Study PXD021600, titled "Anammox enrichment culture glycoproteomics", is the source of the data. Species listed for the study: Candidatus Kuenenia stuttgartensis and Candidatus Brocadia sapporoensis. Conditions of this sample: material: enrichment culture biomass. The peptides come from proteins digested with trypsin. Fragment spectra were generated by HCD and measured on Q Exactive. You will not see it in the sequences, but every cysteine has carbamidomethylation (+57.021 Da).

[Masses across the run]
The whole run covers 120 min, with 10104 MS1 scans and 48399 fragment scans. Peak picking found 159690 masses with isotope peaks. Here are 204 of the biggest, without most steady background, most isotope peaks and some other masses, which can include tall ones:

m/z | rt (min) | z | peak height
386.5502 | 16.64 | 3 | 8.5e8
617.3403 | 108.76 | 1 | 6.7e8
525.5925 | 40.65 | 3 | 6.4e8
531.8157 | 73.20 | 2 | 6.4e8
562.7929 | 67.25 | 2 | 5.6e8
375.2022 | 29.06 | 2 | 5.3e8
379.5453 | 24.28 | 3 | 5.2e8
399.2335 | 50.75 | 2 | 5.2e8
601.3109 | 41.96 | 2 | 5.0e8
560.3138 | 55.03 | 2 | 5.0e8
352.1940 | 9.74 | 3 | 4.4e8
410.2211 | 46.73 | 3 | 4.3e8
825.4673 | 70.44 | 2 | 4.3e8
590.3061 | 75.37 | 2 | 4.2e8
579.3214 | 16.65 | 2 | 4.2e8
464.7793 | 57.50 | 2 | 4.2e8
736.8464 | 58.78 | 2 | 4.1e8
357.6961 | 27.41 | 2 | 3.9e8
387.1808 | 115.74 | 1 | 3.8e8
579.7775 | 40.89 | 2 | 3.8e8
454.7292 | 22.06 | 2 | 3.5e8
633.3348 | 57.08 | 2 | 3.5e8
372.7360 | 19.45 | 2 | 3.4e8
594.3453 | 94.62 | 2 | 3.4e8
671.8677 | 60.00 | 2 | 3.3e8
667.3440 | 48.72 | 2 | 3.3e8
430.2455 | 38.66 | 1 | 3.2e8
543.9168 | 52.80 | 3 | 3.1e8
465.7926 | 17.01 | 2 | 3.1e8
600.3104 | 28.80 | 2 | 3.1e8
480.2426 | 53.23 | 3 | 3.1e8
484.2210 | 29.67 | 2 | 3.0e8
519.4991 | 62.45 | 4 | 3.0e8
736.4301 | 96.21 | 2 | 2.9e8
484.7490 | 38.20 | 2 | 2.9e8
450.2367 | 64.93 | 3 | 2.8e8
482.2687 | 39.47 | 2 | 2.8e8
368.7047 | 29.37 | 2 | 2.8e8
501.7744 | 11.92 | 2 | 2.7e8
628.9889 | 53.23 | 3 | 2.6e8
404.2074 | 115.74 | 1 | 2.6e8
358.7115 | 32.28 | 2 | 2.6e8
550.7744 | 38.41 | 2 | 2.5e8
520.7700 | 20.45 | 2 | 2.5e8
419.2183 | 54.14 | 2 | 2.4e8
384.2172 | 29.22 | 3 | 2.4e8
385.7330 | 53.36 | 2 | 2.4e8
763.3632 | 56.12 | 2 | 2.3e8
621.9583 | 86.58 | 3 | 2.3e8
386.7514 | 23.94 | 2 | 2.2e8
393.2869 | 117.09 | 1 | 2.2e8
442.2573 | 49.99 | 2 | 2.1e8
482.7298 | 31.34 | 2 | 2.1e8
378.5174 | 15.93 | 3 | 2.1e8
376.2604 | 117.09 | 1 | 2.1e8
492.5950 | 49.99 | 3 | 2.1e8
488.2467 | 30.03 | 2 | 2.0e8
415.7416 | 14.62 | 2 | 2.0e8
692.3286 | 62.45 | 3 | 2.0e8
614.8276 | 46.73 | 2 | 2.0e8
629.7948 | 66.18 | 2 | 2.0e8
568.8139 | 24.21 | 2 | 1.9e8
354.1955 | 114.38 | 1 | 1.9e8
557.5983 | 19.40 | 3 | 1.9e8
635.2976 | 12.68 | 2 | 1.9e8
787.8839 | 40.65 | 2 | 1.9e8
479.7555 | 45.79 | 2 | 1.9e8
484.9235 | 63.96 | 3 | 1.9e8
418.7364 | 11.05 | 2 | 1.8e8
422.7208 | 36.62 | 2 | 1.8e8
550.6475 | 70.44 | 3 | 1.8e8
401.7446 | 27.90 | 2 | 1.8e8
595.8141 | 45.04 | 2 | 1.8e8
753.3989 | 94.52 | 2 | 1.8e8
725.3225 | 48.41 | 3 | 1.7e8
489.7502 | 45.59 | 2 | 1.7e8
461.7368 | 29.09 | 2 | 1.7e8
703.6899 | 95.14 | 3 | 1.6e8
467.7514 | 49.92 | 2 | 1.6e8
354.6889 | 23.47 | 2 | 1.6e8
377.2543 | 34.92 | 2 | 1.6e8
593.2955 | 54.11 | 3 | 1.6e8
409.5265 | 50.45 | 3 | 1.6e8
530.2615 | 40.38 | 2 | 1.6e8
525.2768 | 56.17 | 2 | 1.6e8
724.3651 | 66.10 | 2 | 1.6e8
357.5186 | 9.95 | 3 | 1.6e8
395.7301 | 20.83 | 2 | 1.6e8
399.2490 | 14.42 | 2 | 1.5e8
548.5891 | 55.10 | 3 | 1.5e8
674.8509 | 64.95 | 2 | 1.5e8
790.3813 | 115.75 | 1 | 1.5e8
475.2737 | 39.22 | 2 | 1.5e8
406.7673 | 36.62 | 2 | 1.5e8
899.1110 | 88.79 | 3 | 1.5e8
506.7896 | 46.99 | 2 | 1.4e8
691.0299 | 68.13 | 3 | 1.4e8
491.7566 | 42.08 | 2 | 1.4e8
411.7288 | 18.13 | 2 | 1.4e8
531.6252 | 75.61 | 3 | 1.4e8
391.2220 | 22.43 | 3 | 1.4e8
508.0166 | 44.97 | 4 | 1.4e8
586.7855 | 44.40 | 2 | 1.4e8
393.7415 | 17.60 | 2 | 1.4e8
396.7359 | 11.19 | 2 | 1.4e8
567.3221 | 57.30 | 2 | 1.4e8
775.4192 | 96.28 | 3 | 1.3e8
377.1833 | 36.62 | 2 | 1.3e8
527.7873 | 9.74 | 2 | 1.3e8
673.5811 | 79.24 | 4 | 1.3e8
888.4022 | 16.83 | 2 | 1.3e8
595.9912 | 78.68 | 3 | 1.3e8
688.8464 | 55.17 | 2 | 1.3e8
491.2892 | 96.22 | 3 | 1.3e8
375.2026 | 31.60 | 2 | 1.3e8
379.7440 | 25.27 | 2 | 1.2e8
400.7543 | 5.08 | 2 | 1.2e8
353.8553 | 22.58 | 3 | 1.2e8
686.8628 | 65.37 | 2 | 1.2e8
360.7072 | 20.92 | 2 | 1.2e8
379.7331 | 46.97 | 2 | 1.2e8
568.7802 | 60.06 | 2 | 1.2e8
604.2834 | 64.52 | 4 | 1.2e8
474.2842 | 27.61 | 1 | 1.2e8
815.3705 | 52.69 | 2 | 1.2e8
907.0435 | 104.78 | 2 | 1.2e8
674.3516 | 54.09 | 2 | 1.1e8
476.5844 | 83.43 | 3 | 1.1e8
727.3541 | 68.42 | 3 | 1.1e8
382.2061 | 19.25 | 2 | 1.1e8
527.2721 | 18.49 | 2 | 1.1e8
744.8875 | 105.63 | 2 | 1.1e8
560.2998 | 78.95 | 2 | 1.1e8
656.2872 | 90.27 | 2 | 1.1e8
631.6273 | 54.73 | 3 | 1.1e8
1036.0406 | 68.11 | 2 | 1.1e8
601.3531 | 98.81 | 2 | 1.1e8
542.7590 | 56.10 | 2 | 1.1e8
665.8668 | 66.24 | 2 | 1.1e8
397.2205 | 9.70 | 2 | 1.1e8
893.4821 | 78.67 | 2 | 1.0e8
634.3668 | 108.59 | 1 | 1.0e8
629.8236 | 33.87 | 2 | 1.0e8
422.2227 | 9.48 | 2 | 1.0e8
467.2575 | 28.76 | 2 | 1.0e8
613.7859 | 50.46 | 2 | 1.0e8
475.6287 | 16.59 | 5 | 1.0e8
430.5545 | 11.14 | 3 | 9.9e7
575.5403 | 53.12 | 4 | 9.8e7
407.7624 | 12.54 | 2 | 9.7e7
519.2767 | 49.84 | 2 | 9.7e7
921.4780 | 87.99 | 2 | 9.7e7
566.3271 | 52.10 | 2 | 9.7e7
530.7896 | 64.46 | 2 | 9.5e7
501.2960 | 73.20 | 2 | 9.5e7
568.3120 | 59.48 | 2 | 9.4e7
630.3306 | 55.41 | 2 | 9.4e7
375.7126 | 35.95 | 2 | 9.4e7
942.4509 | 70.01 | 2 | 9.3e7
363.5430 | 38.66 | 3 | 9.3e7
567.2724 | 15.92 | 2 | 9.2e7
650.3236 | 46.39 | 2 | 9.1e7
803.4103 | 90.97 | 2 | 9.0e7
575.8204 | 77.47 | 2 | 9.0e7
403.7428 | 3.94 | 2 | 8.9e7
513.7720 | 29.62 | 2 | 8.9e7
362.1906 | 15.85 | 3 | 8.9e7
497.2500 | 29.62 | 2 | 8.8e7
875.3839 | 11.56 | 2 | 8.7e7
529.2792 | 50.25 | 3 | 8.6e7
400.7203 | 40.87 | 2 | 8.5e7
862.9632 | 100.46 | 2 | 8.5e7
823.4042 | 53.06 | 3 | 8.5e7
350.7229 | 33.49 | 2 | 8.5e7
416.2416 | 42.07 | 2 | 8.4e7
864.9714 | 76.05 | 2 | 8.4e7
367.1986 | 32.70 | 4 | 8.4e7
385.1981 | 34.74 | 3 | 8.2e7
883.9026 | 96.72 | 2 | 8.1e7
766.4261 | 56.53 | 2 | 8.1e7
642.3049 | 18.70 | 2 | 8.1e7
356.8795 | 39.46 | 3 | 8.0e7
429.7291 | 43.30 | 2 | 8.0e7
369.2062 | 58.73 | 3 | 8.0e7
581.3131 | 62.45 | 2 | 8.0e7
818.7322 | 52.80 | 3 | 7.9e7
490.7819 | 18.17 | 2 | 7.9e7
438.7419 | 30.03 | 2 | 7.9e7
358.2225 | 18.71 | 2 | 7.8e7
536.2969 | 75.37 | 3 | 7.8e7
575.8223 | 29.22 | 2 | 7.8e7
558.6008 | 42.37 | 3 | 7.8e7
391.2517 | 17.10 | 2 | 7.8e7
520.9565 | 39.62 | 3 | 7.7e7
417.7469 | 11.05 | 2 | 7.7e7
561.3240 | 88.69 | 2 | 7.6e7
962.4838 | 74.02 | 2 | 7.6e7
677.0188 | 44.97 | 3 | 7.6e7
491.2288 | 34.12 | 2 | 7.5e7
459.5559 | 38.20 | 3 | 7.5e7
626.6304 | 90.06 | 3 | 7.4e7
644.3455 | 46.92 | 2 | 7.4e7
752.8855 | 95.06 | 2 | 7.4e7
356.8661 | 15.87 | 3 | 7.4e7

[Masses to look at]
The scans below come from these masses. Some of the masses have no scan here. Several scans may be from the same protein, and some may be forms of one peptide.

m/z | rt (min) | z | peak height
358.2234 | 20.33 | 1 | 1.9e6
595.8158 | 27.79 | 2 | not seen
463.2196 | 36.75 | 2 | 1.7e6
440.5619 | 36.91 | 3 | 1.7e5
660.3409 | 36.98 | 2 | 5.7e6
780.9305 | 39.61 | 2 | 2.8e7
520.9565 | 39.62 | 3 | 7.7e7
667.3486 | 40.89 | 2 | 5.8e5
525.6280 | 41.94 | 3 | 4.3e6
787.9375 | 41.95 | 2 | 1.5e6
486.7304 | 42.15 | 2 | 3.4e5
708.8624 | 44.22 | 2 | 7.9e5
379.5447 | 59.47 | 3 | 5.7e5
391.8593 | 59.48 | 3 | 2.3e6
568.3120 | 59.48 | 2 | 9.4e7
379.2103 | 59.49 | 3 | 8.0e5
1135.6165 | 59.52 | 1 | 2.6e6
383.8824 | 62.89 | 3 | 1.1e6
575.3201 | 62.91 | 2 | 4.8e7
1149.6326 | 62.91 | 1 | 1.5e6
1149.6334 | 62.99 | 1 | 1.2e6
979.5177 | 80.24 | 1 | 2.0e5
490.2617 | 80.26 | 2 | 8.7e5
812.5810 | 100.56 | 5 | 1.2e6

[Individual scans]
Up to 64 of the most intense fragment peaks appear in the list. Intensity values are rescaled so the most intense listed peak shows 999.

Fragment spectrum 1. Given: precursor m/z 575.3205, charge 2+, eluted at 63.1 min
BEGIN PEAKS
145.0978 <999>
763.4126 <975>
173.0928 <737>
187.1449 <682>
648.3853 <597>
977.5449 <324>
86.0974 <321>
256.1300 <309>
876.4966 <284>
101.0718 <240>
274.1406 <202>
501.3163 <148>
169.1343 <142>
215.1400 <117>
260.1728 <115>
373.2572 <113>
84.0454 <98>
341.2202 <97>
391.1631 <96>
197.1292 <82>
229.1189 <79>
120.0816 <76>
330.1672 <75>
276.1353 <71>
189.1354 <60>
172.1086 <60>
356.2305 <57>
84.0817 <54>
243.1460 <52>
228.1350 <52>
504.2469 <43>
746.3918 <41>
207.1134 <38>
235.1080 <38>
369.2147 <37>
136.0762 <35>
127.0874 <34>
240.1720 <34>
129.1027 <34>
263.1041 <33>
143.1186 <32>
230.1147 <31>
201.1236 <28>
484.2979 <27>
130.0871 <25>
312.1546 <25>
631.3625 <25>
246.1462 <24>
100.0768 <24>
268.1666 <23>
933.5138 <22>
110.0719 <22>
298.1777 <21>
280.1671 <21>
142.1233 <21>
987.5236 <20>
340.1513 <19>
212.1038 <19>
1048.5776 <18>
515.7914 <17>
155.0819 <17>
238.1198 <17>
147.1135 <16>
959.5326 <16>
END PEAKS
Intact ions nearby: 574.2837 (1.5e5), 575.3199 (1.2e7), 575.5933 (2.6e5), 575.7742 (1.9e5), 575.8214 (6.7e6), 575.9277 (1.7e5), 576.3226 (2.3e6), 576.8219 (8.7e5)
Peak assignments: y1 189.1354; y2 260.1728; y3 373.2572; y4 501.3163; y5 648.3853; y6 763.4126; y7 876.4966; y8 977.5449; y9 1048.5776; b2 173.0928; b3 274.1406; y1-NH3 172.1086; y2-NH3 243.1460; y3-NH3 356.2305; y5-NH3 631.3625; y6-NH3 746.3918; y8-H2O 959.5326; y9-H2O^2+ 515.7914; b2-H2O 155.0819; b3-H2O 256.1300; b4-H2O 369.2147; a2 145.0978; a3 246.1462; int(TI-CO) 187.1449; int(TI-H2O) 197.1292; int(ID-CO) 201.1236; int(TI) 215.1400; int(ID) 229.1189; int(DF-CO) 235.1080; int(DF) 263.1041; int(FQ) 276.1353; int(TID-H2O) 312.1546; int(TID) 330.1672; int(DFQ) 391.1631; int(IDFQ) 504.2469; Imm-Q-NH3 84.0454; Imm-L/I 86.0974; Imm-Q 101.0718; Imm-F 120.0816
Interpretation: TATIDFQLAR[Methyl]
Estimated probability: 90%

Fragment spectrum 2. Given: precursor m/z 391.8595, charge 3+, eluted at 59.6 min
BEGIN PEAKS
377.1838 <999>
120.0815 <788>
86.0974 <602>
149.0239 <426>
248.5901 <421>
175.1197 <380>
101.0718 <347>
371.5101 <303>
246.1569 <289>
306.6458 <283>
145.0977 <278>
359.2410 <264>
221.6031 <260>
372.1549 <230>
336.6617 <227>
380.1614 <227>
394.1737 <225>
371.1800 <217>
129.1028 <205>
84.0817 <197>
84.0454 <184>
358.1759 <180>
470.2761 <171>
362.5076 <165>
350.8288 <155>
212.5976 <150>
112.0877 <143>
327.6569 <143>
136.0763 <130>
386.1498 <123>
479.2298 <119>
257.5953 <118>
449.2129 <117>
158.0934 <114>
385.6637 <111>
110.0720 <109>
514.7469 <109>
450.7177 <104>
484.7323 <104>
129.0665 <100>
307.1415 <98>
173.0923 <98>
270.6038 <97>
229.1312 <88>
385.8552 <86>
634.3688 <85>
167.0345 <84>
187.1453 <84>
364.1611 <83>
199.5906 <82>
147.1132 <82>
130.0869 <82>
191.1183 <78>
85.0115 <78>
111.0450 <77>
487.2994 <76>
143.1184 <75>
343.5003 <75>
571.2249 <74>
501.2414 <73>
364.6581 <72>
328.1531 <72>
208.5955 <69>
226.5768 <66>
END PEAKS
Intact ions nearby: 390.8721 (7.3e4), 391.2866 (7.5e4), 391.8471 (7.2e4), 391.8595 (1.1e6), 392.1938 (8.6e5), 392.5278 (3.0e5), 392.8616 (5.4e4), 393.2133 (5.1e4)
Peak assignments: y1 175.1197; y2 246.1569; y3 359.2410; y4 487.2994; y5 634.3688; y6^2+ 394.1737; y7^2+ 450.7177; y8^2+ 501.2414; y9^3+ 358.1759; b2 173.0923; y1-NH3 158.0934; y2-NH3 229.1312; y4-NH3 470.2761; y6-NH3^2+ 385.6637; a2 145.0977; p-H2O^3+ 385.8552; Imm-Q-NH3 84.0454; Imm-L/I 86.0974; Imm-Q 101.0718; Imm-R-NH3 112.0877; Imm-F 120.0815
Interpretation: TATIDFQLAR + a calcium ion in place of two protons (+37.947 Da) (site open)
Estimated probability: 90%

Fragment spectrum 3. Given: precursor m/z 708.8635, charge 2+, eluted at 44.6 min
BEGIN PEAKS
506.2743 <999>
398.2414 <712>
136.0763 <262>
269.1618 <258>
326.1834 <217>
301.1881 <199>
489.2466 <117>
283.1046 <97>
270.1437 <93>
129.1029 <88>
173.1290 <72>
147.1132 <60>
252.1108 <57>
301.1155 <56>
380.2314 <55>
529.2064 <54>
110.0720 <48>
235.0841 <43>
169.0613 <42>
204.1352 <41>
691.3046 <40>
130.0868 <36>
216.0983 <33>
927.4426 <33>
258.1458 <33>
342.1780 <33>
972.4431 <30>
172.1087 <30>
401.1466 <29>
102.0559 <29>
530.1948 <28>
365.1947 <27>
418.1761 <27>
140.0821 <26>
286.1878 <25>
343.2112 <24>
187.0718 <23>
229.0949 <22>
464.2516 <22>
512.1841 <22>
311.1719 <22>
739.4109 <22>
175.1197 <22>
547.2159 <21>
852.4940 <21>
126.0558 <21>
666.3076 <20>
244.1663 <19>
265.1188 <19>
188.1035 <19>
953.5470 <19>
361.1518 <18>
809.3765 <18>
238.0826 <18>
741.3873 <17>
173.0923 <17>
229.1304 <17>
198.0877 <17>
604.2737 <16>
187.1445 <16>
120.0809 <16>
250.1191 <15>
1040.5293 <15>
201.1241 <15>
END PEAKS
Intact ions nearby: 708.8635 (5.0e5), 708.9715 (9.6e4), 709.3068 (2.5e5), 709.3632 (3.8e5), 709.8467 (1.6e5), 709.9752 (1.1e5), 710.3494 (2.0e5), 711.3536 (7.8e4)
Peak assignments: y1 147.1132; y2 204.1352; y3 301.1881; y4 398.2414; y7 739.4109; y8 852.4940; y9 953.5470; b2 187.0718; b3 301.1155; y1-H2O 129.1029; y1-NH3 130.0868; y4-H2O 380.2314; b2-H2O 169.0613; b3-H2O 283.1046; b5-H2O 547.2159; a1 102.0559; int(INN) 342.1780; Imm-Y 136.0763
Interpretation: EGNYTINNIPPGK
Estimated probability: 99%

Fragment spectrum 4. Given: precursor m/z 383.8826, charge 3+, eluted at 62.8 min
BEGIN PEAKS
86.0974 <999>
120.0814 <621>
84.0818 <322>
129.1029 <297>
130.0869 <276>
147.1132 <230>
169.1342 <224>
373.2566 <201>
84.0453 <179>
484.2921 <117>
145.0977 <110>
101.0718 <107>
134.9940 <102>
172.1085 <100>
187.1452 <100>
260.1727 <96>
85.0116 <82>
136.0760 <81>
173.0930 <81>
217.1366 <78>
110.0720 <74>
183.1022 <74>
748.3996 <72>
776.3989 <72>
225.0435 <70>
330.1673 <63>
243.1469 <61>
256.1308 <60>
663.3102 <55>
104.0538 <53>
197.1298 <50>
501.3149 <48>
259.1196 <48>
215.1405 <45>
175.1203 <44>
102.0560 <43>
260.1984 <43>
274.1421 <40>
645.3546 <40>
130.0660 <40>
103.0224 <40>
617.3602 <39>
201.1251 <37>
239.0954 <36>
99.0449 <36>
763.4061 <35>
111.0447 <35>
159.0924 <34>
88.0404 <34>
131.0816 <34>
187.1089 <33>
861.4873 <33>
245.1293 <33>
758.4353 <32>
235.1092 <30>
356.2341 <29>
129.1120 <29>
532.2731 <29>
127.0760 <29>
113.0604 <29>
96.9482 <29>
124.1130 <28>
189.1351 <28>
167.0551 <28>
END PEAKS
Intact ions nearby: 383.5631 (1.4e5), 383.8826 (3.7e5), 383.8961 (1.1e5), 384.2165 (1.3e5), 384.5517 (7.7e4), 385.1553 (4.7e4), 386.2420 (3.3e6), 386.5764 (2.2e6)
Same neutral mass as scan 1, in a different charge state and at about the same time. The peaks in common include that scan's b2, b3, y1, y2, y3, y4 and y6.
Peak assignments: y1 189.1351; y2 260.1727; y3 373.2566; y4 501.3149; y6 763.4061; b2 173.0930; b3 274.1421; y1-NH3 172.1085; y2-NH3 243.1469; y3-NH3 356.2341; y4-NH3 484.2921; b3-H2O 256.1308; a2 145.0977; int(TI-CO) 187.1452; int(TI-H2O) 197.1298; int(TI) 215.1405; int(TID) 330.1673; Imm-Q-NH3 84.0453; Imm-L/I 86.0974; Imm-D 88.0404; Imm-Q 101.0718; Imm-F 120.0814
Interpretation: TATIDFQLAR[Methyl]
Estimated probability: 90%

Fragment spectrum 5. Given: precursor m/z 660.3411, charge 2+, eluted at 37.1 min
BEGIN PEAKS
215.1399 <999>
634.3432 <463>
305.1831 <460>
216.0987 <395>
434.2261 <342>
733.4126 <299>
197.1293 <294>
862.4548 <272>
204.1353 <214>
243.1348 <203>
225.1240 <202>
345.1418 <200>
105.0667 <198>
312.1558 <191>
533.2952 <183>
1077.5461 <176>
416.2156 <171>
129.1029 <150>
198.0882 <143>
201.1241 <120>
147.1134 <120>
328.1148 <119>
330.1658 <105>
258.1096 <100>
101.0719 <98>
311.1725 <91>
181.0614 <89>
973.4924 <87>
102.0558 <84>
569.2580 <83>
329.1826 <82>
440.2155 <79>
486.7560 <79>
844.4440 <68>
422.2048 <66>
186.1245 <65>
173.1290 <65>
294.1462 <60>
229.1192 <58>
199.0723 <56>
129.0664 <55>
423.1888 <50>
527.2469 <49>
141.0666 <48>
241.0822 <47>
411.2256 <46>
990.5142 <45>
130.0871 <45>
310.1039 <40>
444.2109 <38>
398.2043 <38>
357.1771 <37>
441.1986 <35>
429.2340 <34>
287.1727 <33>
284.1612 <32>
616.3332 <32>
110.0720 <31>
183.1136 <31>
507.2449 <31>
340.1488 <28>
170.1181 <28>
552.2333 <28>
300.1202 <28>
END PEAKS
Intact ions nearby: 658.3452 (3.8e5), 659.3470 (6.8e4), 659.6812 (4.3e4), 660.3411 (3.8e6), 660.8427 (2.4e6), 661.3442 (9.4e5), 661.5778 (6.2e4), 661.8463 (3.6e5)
Peak assignments: y1 147.1134; y2 204.1353; y3 305.1831; y4 434.2261; y5 533.2952; y6 634.3432; y7 733.4126; y8 862.4548; y9 990.5142; y10 1077.5461; b2 243.1348; b3 330.1658; y1-H2O 129.1029; y1-NH3 130.0871; y2-H2O 186.1245; y3-H2O 287.1727; y4-H2O 416.2156; y6-H2O 616.3332; y8-H2O 844.4440; y9-NH3 973.4924; y9-H2O^2+ 486.7560; b2-H2O 225.1240; b3-H2O 312.1558; b4-H2O 440.2155; b4-NH3 441.1986; b5-H2O 569.2580; a1 102.0558; a2 215.1399; int(LS-CO) 173.1290; int(LS-H2O) 183.1136; int(SQ-H2O) 198.0882; int(LS) 201.1241; int(SQ) 216.0987; int(EV) 229.1192; int(QE) 258.1096; int(LSQ-H2O) 311.1725; int(LSQ) 329.1826; int(SQE) 345.1418; int(QEV) 357.1771; int(EVTV) 429.2340; int(SQEV) 444.2109; Imm-Q 101.0719
Interpretation: ELSQEVTVETGK
Estimated probability: 99%

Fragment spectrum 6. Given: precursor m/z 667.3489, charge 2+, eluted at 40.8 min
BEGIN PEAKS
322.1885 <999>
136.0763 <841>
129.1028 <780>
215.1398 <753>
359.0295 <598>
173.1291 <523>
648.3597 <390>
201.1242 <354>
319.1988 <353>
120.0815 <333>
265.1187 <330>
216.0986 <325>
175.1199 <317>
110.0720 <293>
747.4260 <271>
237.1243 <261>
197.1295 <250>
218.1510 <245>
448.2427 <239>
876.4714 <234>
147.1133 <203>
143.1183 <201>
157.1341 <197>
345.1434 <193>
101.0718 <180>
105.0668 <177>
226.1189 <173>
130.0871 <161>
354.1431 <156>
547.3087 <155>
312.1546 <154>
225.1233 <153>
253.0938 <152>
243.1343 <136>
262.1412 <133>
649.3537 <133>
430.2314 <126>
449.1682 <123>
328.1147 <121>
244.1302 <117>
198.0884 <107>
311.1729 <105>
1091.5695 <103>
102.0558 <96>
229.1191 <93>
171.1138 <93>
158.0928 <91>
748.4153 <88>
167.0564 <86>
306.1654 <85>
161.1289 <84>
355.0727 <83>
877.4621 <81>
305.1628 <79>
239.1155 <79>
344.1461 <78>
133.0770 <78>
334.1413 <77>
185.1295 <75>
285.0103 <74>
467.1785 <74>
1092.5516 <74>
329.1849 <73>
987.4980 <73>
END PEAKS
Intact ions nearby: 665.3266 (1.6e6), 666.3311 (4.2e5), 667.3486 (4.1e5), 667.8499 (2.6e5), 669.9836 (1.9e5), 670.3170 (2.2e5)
Peak assignments: no ion series assigned
Interpretation: no reliable match

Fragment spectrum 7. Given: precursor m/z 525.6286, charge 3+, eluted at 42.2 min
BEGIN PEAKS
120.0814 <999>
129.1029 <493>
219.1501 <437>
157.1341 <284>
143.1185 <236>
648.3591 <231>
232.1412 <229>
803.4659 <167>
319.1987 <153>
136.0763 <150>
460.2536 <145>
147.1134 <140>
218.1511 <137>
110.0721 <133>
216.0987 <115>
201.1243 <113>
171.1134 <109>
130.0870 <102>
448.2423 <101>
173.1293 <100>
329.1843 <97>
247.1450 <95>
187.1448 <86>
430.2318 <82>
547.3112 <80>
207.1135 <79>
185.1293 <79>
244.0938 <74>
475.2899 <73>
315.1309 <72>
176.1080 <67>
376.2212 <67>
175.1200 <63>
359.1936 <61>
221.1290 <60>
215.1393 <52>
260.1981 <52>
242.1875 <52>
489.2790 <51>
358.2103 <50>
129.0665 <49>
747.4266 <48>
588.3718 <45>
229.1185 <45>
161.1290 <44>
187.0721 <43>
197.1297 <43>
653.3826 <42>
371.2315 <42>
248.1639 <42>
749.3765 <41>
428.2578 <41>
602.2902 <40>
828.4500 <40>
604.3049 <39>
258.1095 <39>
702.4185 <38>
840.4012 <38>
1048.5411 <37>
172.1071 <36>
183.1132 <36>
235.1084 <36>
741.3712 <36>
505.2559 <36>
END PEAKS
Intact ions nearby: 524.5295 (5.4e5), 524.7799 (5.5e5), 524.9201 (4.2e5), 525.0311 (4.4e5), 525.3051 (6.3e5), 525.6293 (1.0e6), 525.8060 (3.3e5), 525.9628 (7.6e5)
Peak assignments: no ion series assigned
Interpretation: unidentified

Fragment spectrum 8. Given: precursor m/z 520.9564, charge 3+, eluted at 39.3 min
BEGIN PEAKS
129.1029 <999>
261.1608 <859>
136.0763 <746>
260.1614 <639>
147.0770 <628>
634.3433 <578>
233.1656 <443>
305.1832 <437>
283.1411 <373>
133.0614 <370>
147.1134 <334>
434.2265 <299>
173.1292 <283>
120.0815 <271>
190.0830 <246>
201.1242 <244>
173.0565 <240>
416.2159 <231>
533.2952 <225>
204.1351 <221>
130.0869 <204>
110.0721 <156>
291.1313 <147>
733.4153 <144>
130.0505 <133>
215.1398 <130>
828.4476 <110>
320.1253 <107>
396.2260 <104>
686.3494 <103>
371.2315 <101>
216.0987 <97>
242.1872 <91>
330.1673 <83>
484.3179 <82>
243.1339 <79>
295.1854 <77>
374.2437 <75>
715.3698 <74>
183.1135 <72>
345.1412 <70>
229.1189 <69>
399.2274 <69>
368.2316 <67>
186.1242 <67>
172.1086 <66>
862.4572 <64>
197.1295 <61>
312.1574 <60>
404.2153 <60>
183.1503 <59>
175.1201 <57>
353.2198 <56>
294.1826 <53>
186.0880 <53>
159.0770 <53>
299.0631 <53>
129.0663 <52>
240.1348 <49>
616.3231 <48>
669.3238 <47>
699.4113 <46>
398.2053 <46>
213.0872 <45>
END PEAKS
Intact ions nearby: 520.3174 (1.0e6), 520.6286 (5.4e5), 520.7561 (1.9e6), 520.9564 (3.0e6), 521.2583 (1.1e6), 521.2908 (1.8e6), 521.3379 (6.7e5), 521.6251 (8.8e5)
Relative to scan 5, this peptide measures about 241.18 Da heavier. The peaks in common include that scan's y1, y2, y3, y4, y5, y6, y7 and y8. Shifted by that mass: scan 5's b2 to 484.3179 (b4 here).
Peak assignments: y1 147.1134; y2 204.1351; y3 305.1832; y4 434.2265; y5 533.2952; y6 634.3433; y7 733.4153; y8 862.4572; b2 242.1872; b3 371.2315; b4 484.3179; b6 699.4113; b7 828.4476; y1-H2O 129.1029; y1-NH3 130.0869; y2-H2O 186.1242; y4-H2O 416.2159; b3-H2O 353.2198; int(ELS-H2O) 312.1574; int(ELS) 330.1673; int(SQE) 345.1412
Interpretation: LKELSQEVTVETGK
Estimated probability: 99%

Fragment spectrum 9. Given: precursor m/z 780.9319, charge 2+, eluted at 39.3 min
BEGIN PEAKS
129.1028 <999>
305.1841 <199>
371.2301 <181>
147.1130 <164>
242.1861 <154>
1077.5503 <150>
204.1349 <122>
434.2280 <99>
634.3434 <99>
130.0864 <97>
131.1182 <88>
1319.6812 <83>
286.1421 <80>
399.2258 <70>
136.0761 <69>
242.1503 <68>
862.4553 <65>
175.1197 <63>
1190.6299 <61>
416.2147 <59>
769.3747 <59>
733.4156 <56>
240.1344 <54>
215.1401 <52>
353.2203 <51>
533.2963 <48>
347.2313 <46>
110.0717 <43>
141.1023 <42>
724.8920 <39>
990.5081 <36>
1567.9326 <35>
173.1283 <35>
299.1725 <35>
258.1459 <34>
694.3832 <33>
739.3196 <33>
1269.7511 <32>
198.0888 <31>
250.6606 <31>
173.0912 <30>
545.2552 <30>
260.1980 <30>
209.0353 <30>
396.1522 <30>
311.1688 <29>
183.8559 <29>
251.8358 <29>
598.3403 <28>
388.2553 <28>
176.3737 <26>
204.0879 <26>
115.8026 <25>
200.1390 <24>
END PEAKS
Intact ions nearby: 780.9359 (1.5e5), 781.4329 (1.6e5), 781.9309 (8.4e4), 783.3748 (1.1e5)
Same neutral mass as scan 8, in a different charge state and at about the same time. Recurring here: that scan's y1, y2, y3, y4, y5, y6, y7 and y8.
Peak assignments: y1 147.1130; y2 204.1349; y3 305.1841; y4 434.2280; y5 533.2963; y6 634.3434; y7 733.4156; y8 862.4553; y9 990.5081; y10 1077.5503; y11 1190.6299; y12 1319.6812; b2 242.1861; b3 371.2301; y1-H2O 129.1028; y1-NH3 130.0864; y4-H2O 416.2147; b3-H2O 353.2203; int(KE-H2O) 240.1344; int(KE) 258.1459
Interpretation: LKELSQEVTVETGK
Estimated probability: 99%

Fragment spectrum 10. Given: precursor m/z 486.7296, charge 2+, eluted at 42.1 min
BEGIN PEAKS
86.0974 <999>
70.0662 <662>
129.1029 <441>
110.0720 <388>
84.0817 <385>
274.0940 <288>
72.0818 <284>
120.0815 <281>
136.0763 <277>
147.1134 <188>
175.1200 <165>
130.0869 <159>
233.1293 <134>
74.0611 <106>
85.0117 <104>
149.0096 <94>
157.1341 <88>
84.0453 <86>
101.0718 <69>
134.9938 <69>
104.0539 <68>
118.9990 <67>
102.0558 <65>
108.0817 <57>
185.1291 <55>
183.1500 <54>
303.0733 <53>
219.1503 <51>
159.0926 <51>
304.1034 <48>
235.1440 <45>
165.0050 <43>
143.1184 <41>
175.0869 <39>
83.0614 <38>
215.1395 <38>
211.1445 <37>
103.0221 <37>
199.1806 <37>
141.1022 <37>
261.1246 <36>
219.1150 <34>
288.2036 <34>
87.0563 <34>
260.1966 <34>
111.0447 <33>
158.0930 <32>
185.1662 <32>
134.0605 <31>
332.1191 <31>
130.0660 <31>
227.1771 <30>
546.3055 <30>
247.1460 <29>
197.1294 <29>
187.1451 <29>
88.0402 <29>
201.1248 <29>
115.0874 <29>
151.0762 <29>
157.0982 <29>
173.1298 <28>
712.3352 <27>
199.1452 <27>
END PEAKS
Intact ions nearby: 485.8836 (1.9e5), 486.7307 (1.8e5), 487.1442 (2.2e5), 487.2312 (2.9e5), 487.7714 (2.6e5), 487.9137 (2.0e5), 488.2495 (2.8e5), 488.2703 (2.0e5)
Peak assignments: no ion series assigned
Interpretation: unknown

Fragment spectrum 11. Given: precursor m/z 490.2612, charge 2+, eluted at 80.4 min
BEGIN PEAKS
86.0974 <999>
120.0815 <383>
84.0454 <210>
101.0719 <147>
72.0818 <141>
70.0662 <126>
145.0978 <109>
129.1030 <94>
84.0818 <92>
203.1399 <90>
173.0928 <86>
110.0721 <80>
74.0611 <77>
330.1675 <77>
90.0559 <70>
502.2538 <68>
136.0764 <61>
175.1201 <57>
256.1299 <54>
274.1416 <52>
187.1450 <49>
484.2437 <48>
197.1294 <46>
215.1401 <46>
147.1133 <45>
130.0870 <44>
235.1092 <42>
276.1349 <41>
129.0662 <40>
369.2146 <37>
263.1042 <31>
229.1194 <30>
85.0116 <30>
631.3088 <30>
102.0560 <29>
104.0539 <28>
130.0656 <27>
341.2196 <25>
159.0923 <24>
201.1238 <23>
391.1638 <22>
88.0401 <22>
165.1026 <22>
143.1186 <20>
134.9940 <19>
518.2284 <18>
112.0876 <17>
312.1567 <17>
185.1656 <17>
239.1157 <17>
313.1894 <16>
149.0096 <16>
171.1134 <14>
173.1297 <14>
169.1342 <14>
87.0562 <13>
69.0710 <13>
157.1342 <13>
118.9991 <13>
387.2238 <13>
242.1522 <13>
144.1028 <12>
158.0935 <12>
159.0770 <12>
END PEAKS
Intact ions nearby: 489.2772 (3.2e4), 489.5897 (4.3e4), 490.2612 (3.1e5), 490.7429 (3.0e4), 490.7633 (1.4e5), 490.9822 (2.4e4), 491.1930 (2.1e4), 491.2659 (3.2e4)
Relative to scan 4, the neutral mass is about 170.12 Da lighter. Recurring here: scan 4's b2 and b3. Shifted by that mass: that scan's y2 to 90.0559 (y1 here), y3 to 203.1399 (y2 here).
Peak assignments: y1 90.0559; y2 203.1399; b2 173.0928; b3 274.1416; b4 387.2238; b5 502.2538; y3-H2O 313.1894; b3-H2O 256.1299; b4-H2O 369.2146; b5-H2O 484.2437; b6-H2O 631.3088; a1 74.0611; a2 145.0978; int(TI-CO) 187.1450; int(TI-H2O) 197.1294; int(ID-CO) 201.1238; int(TI) 215.1401; int(ID) 229.1194; int(DF-CO) 235.1092; int(QL) 242.1522; int(DF) 263.1042; int(FQ) 276.1349; int(TID-H2O) 312.1567; int(TID) 330.1675; int(DFQ) 391.1638; Imm-Q-NH3 84.0454; Imm-L/I 86.0974; Imm-D 88.0401; Imm-Q 101.0719; Imm-F 120.0815
Interpretation: TATIDFQLA
Estimated probability: 99%

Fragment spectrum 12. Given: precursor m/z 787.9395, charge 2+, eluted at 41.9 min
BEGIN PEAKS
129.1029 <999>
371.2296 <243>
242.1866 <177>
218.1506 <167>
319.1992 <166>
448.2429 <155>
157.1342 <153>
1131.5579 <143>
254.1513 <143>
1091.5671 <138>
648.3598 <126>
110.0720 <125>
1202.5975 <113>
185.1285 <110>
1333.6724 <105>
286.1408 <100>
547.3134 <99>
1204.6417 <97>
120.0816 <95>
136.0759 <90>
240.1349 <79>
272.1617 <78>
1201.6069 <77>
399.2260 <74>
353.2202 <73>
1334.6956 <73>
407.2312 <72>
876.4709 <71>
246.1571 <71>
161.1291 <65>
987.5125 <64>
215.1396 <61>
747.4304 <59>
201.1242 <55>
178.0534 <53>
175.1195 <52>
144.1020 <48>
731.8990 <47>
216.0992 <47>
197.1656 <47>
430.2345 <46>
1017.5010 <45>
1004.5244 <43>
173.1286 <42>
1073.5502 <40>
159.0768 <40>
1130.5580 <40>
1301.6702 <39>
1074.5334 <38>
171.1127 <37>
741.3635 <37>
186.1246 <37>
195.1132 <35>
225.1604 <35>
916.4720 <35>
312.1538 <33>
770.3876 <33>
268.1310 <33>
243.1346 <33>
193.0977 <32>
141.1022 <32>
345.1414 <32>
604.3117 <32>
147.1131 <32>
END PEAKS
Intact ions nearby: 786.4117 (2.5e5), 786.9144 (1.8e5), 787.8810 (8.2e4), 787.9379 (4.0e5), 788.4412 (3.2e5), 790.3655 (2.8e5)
Peak assignments: no ion series assigned
Interpretation: none found

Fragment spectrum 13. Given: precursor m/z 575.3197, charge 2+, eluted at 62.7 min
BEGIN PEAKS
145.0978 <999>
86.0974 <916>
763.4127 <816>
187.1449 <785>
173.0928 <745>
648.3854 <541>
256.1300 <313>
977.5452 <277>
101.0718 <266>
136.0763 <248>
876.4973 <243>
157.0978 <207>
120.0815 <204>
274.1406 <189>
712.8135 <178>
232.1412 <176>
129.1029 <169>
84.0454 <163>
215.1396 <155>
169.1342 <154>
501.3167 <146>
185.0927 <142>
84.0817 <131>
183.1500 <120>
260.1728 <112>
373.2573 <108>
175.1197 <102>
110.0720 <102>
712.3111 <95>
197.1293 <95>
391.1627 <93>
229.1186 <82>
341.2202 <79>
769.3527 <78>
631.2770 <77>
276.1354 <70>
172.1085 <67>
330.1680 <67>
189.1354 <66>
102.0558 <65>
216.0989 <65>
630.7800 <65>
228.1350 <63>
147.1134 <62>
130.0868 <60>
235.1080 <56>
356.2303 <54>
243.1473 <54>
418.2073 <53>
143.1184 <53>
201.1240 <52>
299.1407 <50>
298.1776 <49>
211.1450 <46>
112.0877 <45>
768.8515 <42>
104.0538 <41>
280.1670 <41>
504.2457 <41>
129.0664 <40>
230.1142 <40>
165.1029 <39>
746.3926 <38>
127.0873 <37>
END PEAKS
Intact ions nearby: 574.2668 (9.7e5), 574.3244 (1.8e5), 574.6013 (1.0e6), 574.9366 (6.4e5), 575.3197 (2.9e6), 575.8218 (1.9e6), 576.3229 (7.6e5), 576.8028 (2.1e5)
Same neutral mass as scan 4, in a different charge state and at about the same time. The peaks in common include that scan's b2, b3, y1, y2, y3, y4 and y6.
Peak assignments: y1 189.1354; y2 260.1728; y3 373.2573; y4 501.3167; y5 648.3854; y6 763.4127; y7 876.4973; y8 977.5452; b2 173.0928; b3 274.1406; y1-NH3 172.1085; y2-NH3 243.1473; y3-NH3 356.2303; y6-NH3 746.3926; b3-H2O 256.1300; a2 145.0978; int(TI-CO) 187.1449; int(TI-H2O) 197.1293; int(ID-CO) 201.1240; int(TI) 215.1396; int(ID) 229.1186; int(FQ) 276.1354; int(TID) 330.1680; int(DFQ) 391.1627; int(IDFQ) 504.2457; Imm-Q-NH3 84.0454; Imm-L/I 86.0974; Imm-Q 101.0718; Imm-F 120.0815
Interpretation: TATIDFQLAR[Methyl]
Estimated probability: 90%

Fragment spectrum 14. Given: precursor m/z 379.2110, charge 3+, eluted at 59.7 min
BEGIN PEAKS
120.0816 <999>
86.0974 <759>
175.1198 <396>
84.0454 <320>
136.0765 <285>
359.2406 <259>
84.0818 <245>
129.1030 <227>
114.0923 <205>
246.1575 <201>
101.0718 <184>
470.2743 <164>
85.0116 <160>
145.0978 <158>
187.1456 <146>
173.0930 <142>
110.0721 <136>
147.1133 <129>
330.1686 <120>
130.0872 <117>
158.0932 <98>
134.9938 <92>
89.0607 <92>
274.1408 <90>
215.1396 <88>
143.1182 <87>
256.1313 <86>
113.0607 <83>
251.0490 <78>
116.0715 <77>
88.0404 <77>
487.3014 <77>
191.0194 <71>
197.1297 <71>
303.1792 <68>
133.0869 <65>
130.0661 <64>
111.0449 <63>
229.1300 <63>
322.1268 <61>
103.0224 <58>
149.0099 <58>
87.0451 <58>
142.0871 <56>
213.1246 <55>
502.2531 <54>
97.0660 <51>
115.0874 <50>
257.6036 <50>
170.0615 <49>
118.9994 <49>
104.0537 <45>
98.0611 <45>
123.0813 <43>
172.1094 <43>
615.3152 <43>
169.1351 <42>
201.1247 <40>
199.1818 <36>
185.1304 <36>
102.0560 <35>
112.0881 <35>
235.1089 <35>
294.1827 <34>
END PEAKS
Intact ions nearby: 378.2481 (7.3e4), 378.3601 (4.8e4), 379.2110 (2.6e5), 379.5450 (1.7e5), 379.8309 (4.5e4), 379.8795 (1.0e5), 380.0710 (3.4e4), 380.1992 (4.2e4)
Relative to scan 13, the neutral mass is about 14.01 Da lighter. Recurring here: scan 13's b2 and b3. Moved by the same mass: that scan's y1 to 175.1198, y2 to 246.1575, y3 to 359.2406, y4 to 487.3014.
Peak assignments: y1 175.1198; y2 246.1575; y3 359.2406; y4 487.3014; b2 173.0930; b3 274.1408; b5 502.2531; y1-NH3 158.0932; y2-NH3 229.1300; y4-NH3 470.2743; b3-H2O 256.1313; a2 145.0978; int(LA) 185.1304; int(TI-CO) 187.1456; int(TI-H2O) 197.1297; int(TI) 215.1396; int(TID) 330.1686; Imm-Q-NH3 84.0454; Imm-L/I 86.0974; Imm-D 88.0404; Imm-Q 101.0718; Imm-R-NH3 112.0881; Imm-F 120.0816
Interpretation: TATIDFQLAR
Estimated probability: 99%

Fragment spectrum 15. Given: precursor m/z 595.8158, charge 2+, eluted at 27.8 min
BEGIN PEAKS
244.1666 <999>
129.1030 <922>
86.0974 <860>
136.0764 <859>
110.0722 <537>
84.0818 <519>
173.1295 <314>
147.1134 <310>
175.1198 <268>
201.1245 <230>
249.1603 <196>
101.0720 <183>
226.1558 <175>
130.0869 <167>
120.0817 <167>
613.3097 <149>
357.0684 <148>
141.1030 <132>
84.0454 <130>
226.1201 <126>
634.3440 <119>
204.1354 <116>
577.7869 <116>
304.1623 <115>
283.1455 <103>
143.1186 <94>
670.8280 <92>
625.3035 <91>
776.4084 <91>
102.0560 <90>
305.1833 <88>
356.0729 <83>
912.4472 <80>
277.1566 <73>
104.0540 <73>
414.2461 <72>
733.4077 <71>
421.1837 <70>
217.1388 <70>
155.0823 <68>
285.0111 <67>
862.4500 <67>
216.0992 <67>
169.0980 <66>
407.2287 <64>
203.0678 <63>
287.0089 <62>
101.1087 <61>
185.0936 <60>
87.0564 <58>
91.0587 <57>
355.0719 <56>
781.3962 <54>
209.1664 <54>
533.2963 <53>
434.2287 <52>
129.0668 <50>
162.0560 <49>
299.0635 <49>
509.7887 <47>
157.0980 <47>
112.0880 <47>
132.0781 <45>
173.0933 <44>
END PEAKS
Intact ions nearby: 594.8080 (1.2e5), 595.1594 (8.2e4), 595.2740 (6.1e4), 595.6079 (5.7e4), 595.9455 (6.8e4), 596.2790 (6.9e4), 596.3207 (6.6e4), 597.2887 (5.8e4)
Relative to scan 5, this peptide measures about 129.05 Da lighter. Shared peaks include scan 5's y1, y2, y3, y4, y5, y6, y7 and y8.
Peak assignments: y1 147.1134; y2 204.1354; y3 305.1833; y4 434.2287; y5 533.2963; y6 634.3440; y7 733.4077; y8 862.4500; b2 201.1245; y1-H2O 129.1030; y1-NH3 130.0869; a2 173.1295; Imm-E-H2O 84.0454; Imm-K-NH3 84.0818; Imm-L/I 86.0974; Imm-Q 101.0720; Imm-K 101.1087; Imm-E 102.0560
Interpretation: LSQEVTVETGK
Estimated probability: 90%

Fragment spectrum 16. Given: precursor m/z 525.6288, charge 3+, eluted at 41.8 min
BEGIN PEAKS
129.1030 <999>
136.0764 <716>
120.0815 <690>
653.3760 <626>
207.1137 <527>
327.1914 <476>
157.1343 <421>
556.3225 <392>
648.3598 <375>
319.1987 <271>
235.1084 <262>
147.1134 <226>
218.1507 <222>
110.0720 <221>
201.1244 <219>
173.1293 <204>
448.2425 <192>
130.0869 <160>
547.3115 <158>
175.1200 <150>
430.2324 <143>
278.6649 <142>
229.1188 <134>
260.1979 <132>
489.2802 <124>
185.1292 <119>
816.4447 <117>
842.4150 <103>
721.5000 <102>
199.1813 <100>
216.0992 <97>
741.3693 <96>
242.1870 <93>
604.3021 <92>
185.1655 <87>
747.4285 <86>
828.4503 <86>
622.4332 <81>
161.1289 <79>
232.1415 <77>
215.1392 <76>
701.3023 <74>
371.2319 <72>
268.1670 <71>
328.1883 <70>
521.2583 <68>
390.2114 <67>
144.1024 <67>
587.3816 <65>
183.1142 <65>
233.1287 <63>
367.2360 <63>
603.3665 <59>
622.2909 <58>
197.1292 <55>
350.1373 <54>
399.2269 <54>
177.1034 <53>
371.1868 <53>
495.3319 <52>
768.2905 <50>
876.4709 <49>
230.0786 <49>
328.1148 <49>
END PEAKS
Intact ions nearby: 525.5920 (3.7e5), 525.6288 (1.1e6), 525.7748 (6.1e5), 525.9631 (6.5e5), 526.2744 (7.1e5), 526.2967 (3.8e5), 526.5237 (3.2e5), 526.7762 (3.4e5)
Peak assignments: no ion series assigned
Interpretation: no peptide assigned

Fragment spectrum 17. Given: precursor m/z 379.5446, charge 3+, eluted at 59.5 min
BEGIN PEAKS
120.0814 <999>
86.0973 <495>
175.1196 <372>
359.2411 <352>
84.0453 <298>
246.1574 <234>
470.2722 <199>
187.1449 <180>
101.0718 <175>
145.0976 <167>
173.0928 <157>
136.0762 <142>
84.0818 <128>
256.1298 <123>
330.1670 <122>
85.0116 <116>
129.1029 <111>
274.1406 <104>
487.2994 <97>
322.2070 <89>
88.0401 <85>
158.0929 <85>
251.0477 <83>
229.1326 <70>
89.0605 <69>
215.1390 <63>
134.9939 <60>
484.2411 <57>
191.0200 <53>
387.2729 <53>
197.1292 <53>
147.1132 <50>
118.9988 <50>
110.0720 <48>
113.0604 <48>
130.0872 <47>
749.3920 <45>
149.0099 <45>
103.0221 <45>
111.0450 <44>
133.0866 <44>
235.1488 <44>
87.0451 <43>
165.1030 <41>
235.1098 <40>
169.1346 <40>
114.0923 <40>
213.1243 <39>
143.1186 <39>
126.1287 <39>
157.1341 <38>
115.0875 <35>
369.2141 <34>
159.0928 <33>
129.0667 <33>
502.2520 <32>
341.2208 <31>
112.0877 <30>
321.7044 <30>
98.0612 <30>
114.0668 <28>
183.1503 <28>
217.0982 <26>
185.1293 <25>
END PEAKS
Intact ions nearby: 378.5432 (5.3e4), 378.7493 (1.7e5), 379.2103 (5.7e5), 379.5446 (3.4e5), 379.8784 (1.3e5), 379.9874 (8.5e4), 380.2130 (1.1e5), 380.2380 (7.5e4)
Peak assignments: y1 175.1196; y2 246.1574; y3 359.2411; y4 487.2994; y6 749.3920; b2 173.0928; b3 274.1406; b5 502.2520; y1-NH3 158.0929; y2-NH3 229.1326; y4-NH3 470.2722; b3-H2O 256.1298; b4-H2O 369.2141; b5-H2O 484.2411; a2 145.0976; int(LA-CO) 157.1341; int(LA) 185.1293; int(TI-CO) 187.1449; int(TI-H2O) 197.1292; int(TI) 215.1390; int(TID) 330.1670; Imm-Q-NH3 84.0453; Imm-L/I 86.0973; Imm-D 88.0401; Imm-Q 101.0718; Imm-R-NH3 112.0877; Imm-F 120.0814
Interpretation: TATIDFQLAR selected as M+1
Estimated probability: 99%

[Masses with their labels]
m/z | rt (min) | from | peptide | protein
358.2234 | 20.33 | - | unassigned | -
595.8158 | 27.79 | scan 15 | LSQEVTVETGK | Rhamnogalacturonan lyase domain-containing protein (Q1PZD9)
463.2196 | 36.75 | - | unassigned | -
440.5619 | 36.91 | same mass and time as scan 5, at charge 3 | ELSQEVTVETGK | Rhamnogalacturonan lyase domain-containing protein (Q1PZD9)
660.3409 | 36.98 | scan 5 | ELSQEVTVETGK | Rhamnogalacturonan lyase domain-containing protein (Q1PZD9)
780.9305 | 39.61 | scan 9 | LKELSQEVTVETGK | Rhamnogalacturonan lyase domain-containing protein (Q1PZD9)
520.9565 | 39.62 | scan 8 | LKELSQEVTVETGK | Rhamnogalacturonan lyase domain-containing protein (Q1PZD9)
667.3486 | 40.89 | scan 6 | unassigned | -
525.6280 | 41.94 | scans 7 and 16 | unassigned | -
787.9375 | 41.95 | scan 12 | unassigned | -
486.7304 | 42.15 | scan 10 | unassigned | -
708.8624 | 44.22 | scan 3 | EGNYTINNIPPGK | Rhamnogalacturonan lyase domain-containing protein (Q1PZD9)
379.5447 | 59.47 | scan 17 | TATIDFQLAR selected as M+1 | Rhamnogalacturonan lyase domain-containing protein (Q1PZD9)
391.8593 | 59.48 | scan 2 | TATIDFQLAR with a calcium ion in place of two protons (+37.947 Da); the site is not settled | Rhamnogalacturonan lyase domain-containing protein (Q1PZD9)
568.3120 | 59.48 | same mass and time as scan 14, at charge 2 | TATIDFQLAR | Rhamnogalacturonan lyase domain-containing protein (Q1PZD9)
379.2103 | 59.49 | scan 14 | TATIDFQLAR | Rhamnogalacturonan lyase domain-containing protein (Q1PZD9)
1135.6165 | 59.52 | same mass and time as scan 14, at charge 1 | TATIDFQLAR | Rhamnogalacturonan lyase domain-containing protein (Q1PZD9)
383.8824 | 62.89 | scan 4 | TATIDFQLAR[Methyl] | Rhamnogalacturonan lyase domain-containing protein (Q1PZD9)
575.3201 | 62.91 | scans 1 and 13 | TATIDFQLAR[Methyl] | Rhamnogalacturonan lyase domain-containing protein (Q1PZD9)
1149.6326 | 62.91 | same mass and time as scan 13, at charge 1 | TATIDFQLAR[Methyl] | Rhamnogalacturonan lyase domain-containing protein (Q1PZD9)
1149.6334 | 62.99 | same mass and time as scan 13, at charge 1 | TATIDFQLAR[Methyl] | Rhamnogalacturonan lyase domain-containing protein (Q1PZD9)
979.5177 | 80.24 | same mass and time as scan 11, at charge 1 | TATIDFQLA | Rhamnogalacturonan lyase domain-containing protein (Q1PZD9)
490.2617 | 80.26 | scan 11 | TATIDFQLA | Rhamnogalacturonan lyase domain-containing protein (Q1PZD9)
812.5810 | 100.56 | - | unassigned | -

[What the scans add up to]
- Scans 1, 2, 3, 4, 5, 8, 9, 11, 13, 14, 15 and 17: 6 peptides of Rhamnogalacturonan lyase domain-containing protein (kustd1699, Q1PZD9, Kuenenia stuttgartiensis). These scans cover residues 216-228 and 238-261 of its 263 residues.